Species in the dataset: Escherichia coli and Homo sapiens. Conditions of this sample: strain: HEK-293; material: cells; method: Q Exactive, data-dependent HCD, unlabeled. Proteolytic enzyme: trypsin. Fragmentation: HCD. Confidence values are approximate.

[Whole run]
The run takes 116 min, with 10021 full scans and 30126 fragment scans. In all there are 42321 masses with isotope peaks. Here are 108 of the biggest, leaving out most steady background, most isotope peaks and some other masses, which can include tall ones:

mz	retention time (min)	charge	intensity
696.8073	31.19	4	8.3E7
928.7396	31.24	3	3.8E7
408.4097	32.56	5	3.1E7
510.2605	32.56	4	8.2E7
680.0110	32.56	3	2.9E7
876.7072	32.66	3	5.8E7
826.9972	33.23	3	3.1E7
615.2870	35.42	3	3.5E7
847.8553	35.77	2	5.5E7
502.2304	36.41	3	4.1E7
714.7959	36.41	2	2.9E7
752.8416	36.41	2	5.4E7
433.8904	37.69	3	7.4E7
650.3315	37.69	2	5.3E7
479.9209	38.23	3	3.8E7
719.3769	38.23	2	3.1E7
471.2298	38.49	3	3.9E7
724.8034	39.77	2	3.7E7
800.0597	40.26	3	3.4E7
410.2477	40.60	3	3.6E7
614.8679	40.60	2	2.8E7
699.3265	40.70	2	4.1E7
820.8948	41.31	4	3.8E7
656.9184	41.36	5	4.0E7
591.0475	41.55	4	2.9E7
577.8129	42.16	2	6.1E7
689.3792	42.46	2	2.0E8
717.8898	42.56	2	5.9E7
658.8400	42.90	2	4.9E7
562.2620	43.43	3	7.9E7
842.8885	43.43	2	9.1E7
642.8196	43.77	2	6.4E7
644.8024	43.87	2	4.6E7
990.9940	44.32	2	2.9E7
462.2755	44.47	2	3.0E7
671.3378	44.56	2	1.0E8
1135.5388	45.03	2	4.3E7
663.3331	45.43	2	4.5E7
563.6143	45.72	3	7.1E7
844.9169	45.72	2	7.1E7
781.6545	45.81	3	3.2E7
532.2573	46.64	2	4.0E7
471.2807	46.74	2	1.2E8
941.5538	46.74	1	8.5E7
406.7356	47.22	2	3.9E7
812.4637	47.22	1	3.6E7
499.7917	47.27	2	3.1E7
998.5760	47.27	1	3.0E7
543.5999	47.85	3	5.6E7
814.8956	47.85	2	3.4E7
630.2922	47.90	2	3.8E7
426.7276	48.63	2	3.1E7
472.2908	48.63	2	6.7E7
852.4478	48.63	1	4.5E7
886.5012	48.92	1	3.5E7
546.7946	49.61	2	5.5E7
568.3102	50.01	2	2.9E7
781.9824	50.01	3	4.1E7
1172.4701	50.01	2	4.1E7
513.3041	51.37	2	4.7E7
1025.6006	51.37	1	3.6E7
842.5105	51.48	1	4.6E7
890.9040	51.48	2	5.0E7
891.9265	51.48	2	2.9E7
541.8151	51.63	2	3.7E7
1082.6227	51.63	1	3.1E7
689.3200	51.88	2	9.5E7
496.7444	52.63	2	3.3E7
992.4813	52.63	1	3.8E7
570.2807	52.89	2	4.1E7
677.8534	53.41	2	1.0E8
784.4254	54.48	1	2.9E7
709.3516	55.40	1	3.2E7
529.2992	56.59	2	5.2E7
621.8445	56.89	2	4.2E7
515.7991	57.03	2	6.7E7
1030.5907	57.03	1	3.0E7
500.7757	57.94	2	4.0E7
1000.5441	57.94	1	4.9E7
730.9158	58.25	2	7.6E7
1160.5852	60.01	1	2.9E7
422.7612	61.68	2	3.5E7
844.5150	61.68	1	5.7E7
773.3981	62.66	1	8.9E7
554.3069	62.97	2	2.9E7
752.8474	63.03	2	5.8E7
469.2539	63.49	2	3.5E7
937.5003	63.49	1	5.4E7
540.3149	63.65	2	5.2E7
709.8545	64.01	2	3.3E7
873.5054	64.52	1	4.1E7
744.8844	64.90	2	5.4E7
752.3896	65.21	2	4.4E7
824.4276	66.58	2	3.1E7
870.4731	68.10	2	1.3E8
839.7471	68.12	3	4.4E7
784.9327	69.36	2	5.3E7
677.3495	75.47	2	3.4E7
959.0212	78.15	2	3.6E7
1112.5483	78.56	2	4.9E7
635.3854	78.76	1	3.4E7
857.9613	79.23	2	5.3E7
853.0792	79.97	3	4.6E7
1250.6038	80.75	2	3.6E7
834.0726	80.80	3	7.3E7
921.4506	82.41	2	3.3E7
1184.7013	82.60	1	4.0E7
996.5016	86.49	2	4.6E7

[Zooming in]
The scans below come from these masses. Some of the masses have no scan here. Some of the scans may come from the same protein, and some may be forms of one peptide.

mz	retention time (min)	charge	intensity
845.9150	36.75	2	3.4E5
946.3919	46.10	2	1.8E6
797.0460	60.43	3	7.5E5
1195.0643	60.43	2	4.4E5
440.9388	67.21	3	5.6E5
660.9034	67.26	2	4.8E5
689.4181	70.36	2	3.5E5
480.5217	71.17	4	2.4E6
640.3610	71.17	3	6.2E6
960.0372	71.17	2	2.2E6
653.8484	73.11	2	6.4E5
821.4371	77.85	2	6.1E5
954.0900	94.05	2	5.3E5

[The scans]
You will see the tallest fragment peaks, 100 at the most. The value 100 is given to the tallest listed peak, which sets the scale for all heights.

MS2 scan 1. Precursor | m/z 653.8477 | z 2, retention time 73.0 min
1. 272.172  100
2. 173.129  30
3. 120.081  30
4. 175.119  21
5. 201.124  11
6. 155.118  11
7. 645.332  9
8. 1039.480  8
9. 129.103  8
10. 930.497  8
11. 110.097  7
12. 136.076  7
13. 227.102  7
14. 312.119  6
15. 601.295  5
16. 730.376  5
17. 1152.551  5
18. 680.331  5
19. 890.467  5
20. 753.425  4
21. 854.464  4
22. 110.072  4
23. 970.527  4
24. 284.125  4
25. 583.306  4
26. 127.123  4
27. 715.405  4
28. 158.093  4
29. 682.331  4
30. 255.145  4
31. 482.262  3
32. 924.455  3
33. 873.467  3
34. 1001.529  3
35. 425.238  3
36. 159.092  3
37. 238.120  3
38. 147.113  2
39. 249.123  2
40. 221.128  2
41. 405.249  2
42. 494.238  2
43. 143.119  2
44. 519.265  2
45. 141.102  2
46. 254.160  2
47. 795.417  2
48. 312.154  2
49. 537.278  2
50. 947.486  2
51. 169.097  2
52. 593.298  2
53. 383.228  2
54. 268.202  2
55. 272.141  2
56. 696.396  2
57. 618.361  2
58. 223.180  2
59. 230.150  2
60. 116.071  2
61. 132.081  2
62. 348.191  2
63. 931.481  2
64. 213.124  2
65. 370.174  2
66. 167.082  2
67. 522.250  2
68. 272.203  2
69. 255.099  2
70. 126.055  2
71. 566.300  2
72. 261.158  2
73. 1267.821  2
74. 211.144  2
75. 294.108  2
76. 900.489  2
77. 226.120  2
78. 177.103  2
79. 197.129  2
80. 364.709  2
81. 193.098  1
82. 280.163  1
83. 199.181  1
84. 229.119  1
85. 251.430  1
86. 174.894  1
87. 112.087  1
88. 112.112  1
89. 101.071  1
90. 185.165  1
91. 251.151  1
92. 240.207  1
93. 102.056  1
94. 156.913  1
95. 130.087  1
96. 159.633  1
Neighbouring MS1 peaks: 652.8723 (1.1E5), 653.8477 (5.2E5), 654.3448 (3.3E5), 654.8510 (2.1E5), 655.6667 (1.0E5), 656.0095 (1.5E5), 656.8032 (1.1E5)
Peak identities:
mz,ion
175.119,y1 +R
519.265,y4 +GTW
682.331,y5 +Y
795.417,y6 +L
924.455,y7 +E
1039.480,y8 +D
1152.551,y9 +L
155.118,b1 +(+26.02)-K
268.202,b2 +L
383.228,b3 +D
158.093,y1-NH3
127.123,a1
240.207,a2
645.332,parent-NH3++
102.056,imm E
112.087,imm R-NH3
136.076,imm Y
159.092,imm W
Best hit: (+26.02)-KLDELYGTWR
Estimated confidence: more likely than not
Also possible: n/a
From: Large ribosomal subunit protein uL4 (RPL4, P36578, Homo sapiens), if the peptide is right

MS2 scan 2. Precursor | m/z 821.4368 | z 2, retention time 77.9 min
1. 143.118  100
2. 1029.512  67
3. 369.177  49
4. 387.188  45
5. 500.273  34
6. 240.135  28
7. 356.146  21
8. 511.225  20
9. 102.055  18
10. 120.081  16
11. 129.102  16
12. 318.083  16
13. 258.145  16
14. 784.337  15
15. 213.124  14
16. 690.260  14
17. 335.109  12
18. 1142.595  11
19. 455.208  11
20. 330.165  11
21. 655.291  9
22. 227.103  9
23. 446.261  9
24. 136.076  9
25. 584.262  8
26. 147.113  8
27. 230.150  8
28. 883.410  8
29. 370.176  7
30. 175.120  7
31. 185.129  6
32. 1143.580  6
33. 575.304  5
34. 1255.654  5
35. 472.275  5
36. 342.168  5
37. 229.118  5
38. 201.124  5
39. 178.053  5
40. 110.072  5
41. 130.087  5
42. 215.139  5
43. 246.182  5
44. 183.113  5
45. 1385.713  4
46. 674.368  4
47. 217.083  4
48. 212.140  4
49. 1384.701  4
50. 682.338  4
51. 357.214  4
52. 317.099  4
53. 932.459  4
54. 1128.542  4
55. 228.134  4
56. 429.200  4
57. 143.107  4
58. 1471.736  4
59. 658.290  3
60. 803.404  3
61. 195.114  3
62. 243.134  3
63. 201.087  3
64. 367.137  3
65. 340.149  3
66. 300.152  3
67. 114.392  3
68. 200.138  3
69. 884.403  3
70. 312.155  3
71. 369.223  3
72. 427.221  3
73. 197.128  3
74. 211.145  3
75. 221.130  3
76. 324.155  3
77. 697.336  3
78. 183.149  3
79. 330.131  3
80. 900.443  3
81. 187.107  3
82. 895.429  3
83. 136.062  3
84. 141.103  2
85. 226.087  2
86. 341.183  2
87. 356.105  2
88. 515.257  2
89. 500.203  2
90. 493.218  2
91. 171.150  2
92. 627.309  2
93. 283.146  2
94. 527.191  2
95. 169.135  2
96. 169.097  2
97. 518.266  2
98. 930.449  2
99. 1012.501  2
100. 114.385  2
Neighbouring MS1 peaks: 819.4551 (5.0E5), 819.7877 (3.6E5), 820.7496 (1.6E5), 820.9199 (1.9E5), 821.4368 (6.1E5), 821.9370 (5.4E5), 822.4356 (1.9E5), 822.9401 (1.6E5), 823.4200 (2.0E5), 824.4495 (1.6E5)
Peak identities:
mz,ion
147.113,y1 +K
246.182,y2 +V
446.261,y4 +AE
575.304,y5 +E
674.368,y6 +V
932.459,y8 +EE
1029.512,y9 +P
515.257,y9++
1142.595,y10 +L
258.145,b2 +(+57.02)-LS
387.188,b3 +E
500.273,b4 +L
129.102,y1-H2O
130.087,y1-NH3
357.214,y3-H2O
240.135,b2-H2O
369.177,b3-H2O
143.118,a1
230.150,a2
472.275,a4
183.149,int LP-CO
201.087,int EA
201.124,int EV-CO
211.145,int LP
215.139,int EL-CO
217.083,int SE
227.103,int PE
229.118,int EV
243.134,int EL
312.155,int SEL-H2O
330.131,int EAE
330.165,int SEL
356.146,int PEE
429.200,int EVEA
655.291,int PEEVEA
102.055,imm E
Best hit: (+57.02)-LSELLPEEVEAEVK
Estimated confidence: more likely than not
Also possible: n/a
From: Nucleolar protein 58 (NOP58, Q9Y2X3, Homo sapiens), if the peptide is right

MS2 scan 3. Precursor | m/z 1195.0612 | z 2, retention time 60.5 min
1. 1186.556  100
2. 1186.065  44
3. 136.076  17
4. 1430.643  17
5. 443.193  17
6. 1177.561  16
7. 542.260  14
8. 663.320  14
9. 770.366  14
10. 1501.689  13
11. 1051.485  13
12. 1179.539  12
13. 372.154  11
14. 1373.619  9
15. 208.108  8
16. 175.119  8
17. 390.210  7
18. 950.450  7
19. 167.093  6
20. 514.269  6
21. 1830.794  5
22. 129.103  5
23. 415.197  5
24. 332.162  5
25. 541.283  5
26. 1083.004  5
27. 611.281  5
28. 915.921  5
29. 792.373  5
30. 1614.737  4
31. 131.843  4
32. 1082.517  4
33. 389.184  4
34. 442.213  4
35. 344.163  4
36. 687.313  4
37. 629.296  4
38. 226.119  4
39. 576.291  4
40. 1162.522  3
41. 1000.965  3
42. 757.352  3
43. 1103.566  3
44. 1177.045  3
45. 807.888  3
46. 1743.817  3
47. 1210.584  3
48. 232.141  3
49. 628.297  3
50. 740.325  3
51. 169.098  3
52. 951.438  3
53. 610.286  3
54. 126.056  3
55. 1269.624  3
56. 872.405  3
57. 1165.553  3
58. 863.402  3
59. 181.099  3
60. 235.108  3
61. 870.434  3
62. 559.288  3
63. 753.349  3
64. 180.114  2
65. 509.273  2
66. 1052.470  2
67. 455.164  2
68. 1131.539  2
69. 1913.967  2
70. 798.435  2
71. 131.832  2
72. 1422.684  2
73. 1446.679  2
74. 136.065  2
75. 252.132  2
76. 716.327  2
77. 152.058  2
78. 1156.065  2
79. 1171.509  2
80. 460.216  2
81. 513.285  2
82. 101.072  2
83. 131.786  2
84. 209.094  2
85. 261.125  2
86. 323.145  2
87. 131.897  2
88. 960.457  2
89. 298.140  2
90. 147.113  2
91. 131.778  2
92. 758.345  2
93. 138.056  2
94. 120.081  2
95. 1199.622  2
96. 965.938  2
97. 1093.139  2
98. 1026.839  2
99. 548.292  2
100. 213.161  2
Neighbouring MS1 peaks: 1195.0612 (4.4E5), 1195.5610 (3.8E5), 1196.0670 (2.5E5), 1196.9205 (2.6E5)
Peak identities:
mz,ion
175.119,y1 +R
232.141,y2 +G
390.210,y4 +GT
576.291,y5 +W
663.320,y6 +S
792.373,y7 +E
863.402,y8 +A
950.450,y9 +S
1051.485,y10 +T
1179.539,y11 +Q
1373.619,y12 +H(+57.02)
687.313,y12++
1430.643,y13 +G
1501.689,y14 +A
807.888,y15++ +L
1743.817,y16 +E
872.405,y16++
915.921,y17++ +S
1000.965,y19++ +AV
1082.517,y20++ +Y
226.119,b2 +QP
389.184,b3 +Y
460.216,b4 +A
559.288,b5 +V
1210.584,b11
1162.522,y11-NH3
208.108,b2-H2O
209.094,b2-NH3
372.154,b3-NH3
442.213,b4-H2O
443.193,b4-NH3
541.283,b5-H2O
542.260,b5-NH3
629.296,b6-NH3
757.352,b7-H2O
758.345,b7-NH3
870.434,b8-H2O
1422.684,b13-NH3
101.072,a1
1186.065,parent-H2O++
1186.556,parent-NH3++
235.108,int YA
261.125,int PY
323.145,int H(+57.02)Q
332.162,int PYA
136.076,imm Y
Best hit: QPYAVSELAGH(+57.02)QTSAESWGTGR
Estimated confidence: highly likely
Also possible: n/a
From: Large ribosomal subunit protein uL4 (RPL4, P36578, Homo sapiens)

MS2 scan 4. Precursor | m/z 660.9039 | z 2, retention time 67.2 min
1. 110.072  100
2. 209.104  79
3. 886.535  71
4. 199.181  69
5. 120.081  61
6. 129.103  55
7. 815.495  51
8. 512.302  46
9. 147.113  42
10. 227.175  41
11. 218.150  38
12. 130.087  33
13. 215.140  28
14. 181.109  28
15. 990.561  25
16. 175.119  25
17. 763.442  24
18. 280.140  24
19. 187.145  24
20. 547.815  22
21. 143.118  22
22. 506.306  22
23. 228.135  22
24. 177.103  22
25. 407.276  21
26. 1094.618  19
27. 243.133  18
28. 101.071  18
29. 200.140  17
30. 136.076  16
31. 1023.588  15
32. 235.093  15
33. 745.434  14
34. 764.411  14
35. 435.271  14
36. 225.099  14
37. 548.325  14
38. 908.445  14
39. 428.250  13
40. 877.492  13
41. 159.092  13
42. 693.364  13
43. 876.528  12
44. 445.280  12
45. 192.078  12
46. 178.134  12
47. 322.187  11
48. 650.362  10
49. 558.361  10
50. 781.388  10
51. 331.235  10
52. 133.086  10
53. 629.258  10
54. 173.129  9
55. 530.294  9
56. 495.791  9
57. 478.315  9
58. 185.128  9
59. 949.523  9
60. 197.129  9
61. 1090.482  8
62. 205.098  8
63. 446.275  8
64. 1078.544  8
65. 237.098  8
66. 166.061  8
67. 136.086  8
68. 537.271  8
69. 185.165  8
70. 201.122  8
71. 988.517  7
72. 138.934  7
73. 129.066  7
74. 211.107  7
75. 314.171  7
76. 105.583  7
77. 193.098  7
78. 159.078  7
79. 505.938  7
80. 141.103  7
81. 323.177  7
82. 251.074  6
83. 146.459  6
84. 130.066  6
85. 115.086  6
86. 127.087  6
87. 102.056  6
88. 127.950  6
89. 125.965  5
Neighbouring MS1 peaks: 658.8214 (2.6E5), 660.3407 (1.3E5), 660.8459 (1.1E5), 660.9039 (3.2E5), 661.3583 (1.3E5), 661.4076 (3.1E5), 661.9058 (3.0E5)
Peak identities:
mz,ion
147.113,y1 +K
218.150,y2 +A
331.235,y3 +L
445.280,y4 +N
558.361,y5 +L
815.495,y8 +GSL
886.535,y9 +A
1023.588,y10 +H
512.302,y10++
1094.618,y11 +A
547.815,y11++
227.175,b2 +LI
435.271,b4 +AH
506.306,b5 +A
650.362,b7 +GS
763.442,b8 +L
876.528,b9 +L
990.561,b10 +N
495.791,b10++
129.103,y1-H2O
130.087,y1-NH3
200.140,y2-H2O
201.122,y2-NH3
428.250,y4-NH3
745.434,b8-H2O
199.181,a2
407.276,a4
478.315,a5
101.071,int AG-CO
129.066,int AG
181.109,int AH-CO
185.128,int IA
209.104,int AH
228.135,int LN
280.140,int AHA
322.187,int IAH
110.072,imm H
Best hit: LIAHAGSLLNLAK
Estimated confidence: almost certain
Also possible: n/a
From: Nucleolar protein 58 (NOP58, Q9Y2X3, Homo sapiens)

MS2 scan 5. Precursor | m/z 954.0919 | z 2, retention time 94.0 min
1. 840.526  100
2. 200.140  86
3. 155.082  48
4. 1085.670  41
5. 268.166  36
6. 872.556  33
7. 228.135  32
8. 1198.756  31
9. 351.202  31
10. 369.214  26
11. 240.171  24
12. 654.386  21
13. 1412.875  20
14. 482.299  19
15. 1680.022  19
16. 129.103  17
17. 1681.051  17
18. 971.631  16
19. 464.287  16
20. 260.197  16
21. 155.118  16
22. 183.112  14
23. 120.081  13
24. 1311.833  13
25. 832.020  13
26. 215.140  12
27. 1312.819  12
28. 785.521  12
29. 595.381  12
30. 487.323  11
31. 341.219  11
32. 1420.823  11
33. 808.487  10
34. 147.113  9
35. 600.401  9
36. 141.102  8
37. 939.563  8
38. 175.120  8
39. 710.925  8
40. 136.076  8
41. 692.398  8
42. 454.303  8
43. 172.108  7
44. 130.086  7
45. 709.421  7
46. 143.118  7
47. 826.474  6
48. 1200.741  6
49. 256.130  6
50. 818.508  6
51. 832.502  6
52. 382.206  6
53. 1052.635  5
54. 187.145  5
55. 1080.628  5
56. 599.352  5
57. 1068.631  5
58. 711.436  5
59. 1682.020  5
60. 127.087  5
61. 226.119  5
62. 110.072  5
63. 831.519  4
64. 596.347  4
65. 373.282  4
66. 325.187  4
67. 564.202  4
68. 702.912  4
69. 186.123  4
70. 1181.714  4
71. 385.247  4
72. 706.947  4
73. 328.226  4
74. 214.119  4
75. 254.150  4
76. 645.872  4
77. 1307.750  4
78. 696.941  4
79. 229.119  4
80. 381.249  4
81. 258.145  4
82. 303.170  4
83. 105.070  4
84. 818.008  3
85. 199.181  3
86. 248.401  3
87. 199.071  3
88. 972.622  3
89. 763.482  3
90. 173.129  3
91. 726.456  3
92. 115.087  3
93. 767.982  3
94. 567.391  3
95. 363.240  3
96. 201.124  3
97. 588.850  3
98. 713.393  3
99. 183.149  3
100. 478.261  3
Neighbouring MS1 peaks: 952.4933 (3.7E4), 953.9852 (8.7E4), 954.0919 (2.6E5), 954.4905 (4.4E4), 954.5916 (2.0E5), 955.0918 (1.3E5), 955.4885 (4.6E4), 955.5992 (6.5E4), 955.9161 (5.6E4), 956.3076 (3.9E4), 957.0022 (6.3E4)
Peak identities:
mz,ion
147.113,y1 +K
260.197,y2 +L
373.282,y3 +I
487.323,y4 +N
600.401,y5 +L
785.521,y6 +K(+57.02)
872.556,y7 +S
971.631,y8 +V
1085.670,y9 +N
1198.756,y10 +L
1311.833,y11 +L
1412.875,y12 +T
706.947,y12++
763.482,y13++ +I
1680.022,y15 +PG
840.526,y15++
228.135,b2 +NI
325.187,b3 +P
382.206,b4 +G
596.347,b6 +IT
709.421,b7 +L
1307.750,b12
654.386,b12++
710.925,b13++ +L
129.103,y1-H2O
130.086,y1-NH3
1068.631,y9-NH3
1181.714,y10-NH3
831.519,y15-H2O++
832.020,y15-NH3++
478.261,b5-NH3
692.398,b7-NH3
645.872,b12-NH3++
200.140,a2
127.087,int PG-CO
155.082,int PG
186.123,int NV-CO
187.145,int IT-CO
214.119,int NV
215.140,int IT
268.166,int IPG
328.226,int ITL
341.219,int LLN
369.214,int PGIT
381.249,int IPGI
385.247,int GITL
454.303,int LNIL
482.299,int PGITL
595.381,int PGITLL
Best hit: NIPGITLLNVSK(+57.02)LNILK
Estimated confidence: highly likely
Also possible: n/a
From: Large ribosomal subunit protein uL4 (RPL4, P36578, Homo sapiens)

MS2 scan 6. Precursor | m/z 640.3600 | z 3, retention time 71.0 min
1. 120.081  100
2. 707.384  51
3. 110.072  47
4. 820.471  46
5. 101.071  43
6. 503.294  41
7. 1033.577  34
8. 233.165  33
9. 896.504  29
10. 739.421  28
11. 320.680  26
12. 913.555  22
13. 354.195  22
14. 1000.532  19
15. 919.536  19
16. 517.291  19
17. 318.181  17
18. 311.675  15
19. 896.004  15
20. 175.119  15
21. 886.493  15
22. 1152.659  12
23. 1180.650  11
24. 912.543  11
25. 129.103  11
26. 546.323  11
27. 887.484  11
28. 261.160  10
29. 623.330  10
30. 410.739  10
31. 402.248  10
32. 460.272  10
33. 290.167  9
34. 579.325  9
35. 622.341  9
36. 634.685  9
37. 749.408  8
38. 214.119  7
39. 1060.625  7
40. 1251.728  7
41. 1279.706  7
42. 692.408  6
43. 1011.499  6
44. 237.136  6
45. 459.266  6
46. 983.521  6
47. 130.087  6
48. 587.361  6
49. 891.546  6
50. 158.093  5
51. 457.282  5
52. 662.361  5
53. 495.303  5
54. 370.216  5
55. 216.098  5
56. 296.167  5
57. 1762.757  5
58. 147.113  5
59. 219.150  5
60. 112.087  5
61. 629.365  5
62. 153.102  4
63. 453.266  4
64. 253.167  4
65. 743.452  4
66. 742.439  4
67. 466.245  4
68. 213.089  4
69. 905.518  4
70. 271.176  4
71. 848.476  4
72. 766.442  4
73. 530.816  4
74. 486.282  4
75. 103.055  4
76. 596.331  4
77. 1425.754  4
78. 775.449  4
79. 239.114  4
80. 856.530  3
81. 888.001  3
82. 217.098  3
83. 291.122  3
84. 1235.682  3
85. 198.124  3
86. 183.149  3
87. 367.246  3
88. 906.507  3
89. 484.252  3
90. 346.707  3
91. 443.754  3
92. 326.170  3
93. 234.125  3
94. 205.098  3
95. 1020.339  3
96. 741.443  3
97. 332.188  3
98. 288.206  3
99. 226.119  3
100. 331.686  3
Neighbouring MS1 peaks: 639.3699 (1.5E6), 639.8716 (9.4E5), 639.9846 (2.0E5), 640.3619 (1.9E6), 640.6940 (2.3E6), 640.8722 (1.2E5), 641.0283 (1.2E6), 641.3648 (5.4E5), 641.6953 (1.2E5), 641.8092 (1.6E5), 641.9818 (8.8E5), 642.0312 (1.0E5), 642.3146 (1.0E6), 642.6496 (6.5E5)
Peak identities:
mz,ion
175.119,y1 +R
288.206,y2 +L
402.248,y3 +N
503.294,y4 +T
320.680,y5++ +H
739.421,y6 +V
370.216,y6++
886.493,y7 +F
443.754,y7++
1000.532,y8 +N
896.004,y15++
226.119,b2 +(+57.02)-AP
495.303,b4 +IR
707.384,b6 +PD
354.195,b6++
820.471,b7 +I
410.739,b7++
919.536,b8 +V
460.272,b8++
1033.577,b9 +N
517.291,b9++
1180.650,b10 +F
1279.706,b11 +V
158.093,y1-NH3
271.176,y2-NH3
622.341,y5-H2O
623.330,y5-NH3
311.675,y5-H2O++
887.484,y15-NH3++
101.071,a1
198.124,a2
891.546,a8
1152.659,a10
1251.728,a11
634.685,parent-NH3+++
213.089,int PD
214.119,int VN
216.098,int TN
237.136,int VH
239.114,int HT
326.170,int PDI
367.246,int PIR
466.245,int HTNL
579.325,int PIRPD
692.408,int PIRPDI
110.072,imm H
112.087,imm R-NH3
120.081,imm F
896.504,y15++ 13C
Best hit: (+57.02)-APIRPDIVNFVHTNLR
Estimated confidence: highly likely
Also possible: n/a
From: Large ribosomal subunit protein uL4 (RPL4, P36578, Homo sapiens)

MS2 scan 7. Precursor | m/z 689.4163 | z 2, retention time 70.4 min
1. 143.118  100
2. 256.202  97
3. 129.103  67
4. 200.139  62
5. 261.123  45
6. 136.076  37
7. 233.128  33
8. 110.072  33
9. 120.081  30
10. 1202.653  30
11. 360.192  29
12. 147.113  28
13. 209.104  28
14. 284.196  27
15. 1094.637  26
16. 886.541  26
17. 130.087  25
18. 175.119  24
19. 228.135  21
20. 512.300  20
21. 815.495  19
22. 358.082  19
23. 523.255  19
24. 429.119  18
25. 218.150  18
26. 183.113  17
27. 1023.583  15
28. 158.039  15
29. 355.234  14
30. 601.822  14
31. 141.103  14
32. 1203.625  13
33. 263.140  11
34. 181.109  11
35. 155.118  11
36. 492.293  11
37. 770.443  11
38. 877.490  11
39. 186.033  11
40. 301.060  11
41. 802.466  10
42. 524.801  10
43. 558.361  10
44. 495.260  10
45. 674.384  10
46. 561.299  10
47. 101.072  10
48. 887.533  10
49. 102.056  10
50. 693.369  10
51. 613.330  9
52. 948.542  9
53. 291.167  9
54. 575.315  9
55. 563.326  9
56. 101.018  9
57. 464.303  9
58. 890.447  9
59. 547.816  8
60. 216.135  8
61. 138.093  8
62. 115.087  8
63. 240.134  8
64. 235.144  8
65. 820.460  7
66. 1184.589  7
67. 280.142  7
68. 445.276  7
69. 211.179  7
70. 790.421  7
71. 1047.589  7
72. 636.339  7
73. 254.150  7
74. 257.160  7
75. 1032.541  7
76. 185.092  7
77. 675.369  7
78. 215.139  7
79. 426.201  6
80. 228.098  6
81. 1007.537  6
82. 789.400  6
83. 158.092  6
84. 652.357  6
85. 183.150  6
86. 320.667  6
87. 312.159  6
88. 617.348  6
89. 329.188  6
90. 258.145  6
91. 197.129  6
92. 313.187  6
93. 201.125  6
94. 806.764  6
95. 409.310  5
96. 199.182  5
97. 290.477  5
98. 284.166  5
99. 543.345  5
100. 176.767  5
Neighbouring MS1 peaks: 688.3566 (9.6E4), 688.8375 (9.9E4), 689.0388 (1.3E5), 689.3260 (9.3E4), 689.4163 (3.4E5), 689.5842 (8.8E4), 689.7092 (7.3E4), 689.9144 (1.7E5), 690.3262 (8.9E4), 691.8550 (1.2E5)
Compared with scan 4, the neutral mass is about 57.02 Da heavier. The peaks in common include scan 4's y4, y5, y8, y9, y10, y10++, y11 and y11++. Shifted by that mass: that scan's b2 to 284.196, b4 to 492.293, b5 to 563.326, b8 to 820.460, b10 to 1047.589.
Peak identities:
mz,ion
147.113,y1 +K
218.150,y2 +A
445.276,y4 +NL
558.361,y5 +L
815.495,y8 +GSL
886.541,y9 +A
1023.583,y10 +H
512.300,y10++
1094.637,y11 +A
547.816,y11++
284.196,b2 +(+57.02)-LI
355.234,b3 +A
492.293,b4 +H
563.326,b5 +A
820.460,b8 +GSL
1047.589,b10 +LN
129.103,y1-H2O
130.087,y1-NH3
200.139,y2-H2O
201.125,y2-NH3
802.466,b8-H2O
143.118,a1
256.202,a2
240.134,int GSL-H2O
258.145,int GSL
280.142,int AHA
110.072,imm H
Best hit: (+57.02)-LIAHAGSLLNLAK
Estimated confidence: more likely than not
Also possible: n/a
From: Nucleolar protein 58 (NOP58, Q9Y2X3, Homo sapiens), if the peptide is right

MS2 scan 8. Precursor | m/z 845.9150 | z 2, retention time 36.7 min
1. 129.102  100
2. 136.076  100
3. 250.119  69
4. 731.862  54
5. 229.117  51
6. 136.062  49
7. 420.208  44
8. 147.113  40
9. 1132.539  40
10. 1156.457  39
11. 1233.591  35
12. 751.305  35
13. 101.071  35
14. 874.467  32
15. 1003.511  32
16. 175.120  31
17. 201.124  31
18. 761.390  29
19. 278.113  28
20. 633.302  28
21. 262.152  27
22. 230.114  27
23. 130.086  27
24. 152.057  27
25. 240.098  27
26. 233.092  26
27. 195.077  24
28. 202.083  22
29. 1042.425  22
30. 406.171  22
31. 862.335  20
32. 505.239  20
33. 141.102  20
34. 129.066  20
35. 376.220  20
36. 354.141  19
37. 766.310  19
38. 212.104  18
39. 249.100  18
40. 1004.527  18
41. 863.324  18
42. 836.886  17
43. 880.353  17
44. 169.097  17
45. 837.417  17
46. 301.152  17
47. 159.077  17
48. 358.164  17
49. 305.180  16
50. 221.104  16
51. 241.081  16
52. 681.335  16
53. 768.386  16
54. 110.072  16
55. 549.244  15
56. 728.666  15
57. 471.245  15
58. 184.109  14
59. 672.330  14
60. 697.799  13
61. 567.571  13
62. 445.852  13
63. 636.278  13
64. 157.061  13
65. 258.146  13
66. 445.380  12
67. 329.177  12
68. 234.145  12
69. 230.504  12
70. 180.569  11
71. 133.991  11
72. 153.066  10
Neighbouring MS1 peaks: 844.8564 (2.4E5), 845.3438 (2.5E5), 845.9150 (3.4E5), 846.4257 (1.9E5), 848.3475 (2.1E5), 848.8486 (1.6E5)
Peak identities:
mz,ion
175.120,y1 +R
262.152,y2 +S
505.239,y4 +NE
633.302,y5 +Q
761.390,y6 +K
874.467,y7 +L
1003.511,y8 +E
1132.539,y9 +E
1233.591,y10 +T
681.335,y11++ +Q
731.862,y12++ +T
229.117,b2 +VE
672.330,y11-H2O++
201.124,a2
837.417,parent-NH3++
101.071,imm Q
Best hit: VETQTEELKQNESR
Estimated confidence: almost certain
Also possible: n/a
From: Nipped-B-like protein (NIPBL, Q6KC79, Homo sapiens)

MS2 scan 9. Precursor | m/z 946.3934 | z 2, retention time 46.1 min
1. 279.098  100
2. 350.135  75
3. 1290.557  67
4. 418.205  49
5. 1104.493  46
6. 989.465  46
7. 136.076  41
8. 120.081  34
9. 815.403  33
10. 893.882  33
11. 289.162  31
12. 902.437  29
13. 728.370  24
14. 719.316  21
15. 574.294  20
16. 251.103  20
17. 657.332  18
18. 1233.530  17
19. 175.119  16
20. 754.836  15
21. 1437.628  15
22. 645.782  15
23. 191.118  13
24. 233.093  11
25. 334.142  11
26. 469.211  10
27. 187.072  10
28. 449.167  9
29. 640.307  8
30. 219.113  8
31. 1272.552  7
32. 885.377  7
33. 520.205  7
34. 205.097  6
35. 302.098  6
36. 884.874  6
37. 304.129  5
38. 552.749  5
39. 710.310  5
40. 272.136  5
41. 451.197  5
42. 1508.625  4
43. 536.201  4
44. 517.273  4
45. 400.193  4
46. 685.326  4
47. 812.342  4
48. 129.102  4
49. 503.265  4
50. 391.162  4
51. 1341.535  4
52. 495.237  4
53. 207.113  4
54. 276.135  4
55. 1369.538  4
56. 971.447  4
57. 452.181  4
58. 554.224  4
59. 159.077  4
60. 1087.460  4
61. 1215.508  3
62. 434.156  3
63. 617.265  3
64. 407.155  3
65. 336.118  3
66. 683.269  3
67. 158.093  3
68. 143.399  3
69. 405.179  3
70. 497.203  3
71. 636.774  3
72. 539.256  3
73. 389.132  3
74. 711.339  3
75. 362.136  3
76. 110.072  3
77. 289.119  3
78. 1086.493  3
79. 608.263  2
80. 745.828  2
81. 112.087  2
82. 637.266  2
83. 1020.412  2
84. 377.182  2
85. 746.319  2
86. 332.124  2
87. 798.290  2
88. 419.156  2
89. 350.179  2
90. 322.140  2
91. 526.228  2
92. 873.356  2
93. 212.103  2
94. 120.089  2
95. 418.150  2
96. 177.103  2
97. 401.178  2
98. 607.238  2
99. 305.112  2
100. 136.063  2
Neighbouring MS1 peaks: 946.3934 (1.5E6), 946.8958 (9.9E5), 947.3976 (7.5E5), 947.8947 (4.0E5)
Peak identities: none made
Best hit: no confident match

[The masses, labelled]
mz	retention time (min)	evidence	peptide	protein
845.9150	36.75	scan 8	VETQTEELKQNESR	NIPBL
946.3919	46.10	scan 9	not assigned	-
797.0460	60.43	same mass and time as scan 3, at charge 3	QPYAVSELAGH(+57.02)QTSAESWGTGR	RPL4
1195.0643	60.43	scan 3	QPYAVSELAGH(+57.02)QTSAESWGTGR	RPL4
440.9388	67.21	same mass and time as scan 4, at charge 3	LIAHAGSLLNLAK	NOP58
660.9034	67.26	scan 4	LIAHAGSLLNLAK	NOP58
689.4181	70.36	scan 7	(+57.02)-LIAHAGSLLNLAK (uncertain)	NOP58, if the peptide is right
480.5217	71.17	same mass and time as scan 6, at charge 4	(+57.02)-APIRPDIVNFVHTNLR	RPL4
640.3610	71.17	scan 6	(+57.02)-APIRPDIVNFVHTNLR	RPL4
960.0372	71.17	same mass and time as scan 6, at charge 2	(+57.02)-APIRPDIVNFVHTNLR	RPL4
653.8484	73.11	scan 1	(+26.02)-KLDELYGTWR (uncertain)	RPL4, if the peptide is right
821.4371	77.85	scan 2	(+57.02)-LSELLPEEVEAEVK (uncertain)	NOP58, if the peptide is right
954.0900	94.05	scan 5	NIPGITLLNVSK(+57.02)LNILK	RPL4

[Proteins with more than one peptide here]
- Scans 3, 5 and 6: 3 peptides of Large ribosomal subunit protein uL4 (RPL4, P36578, Homo sapiens). These scans cover residues 30-45, 50-71 and 223-239 of its 427 residues. Scan 1 may belong here too.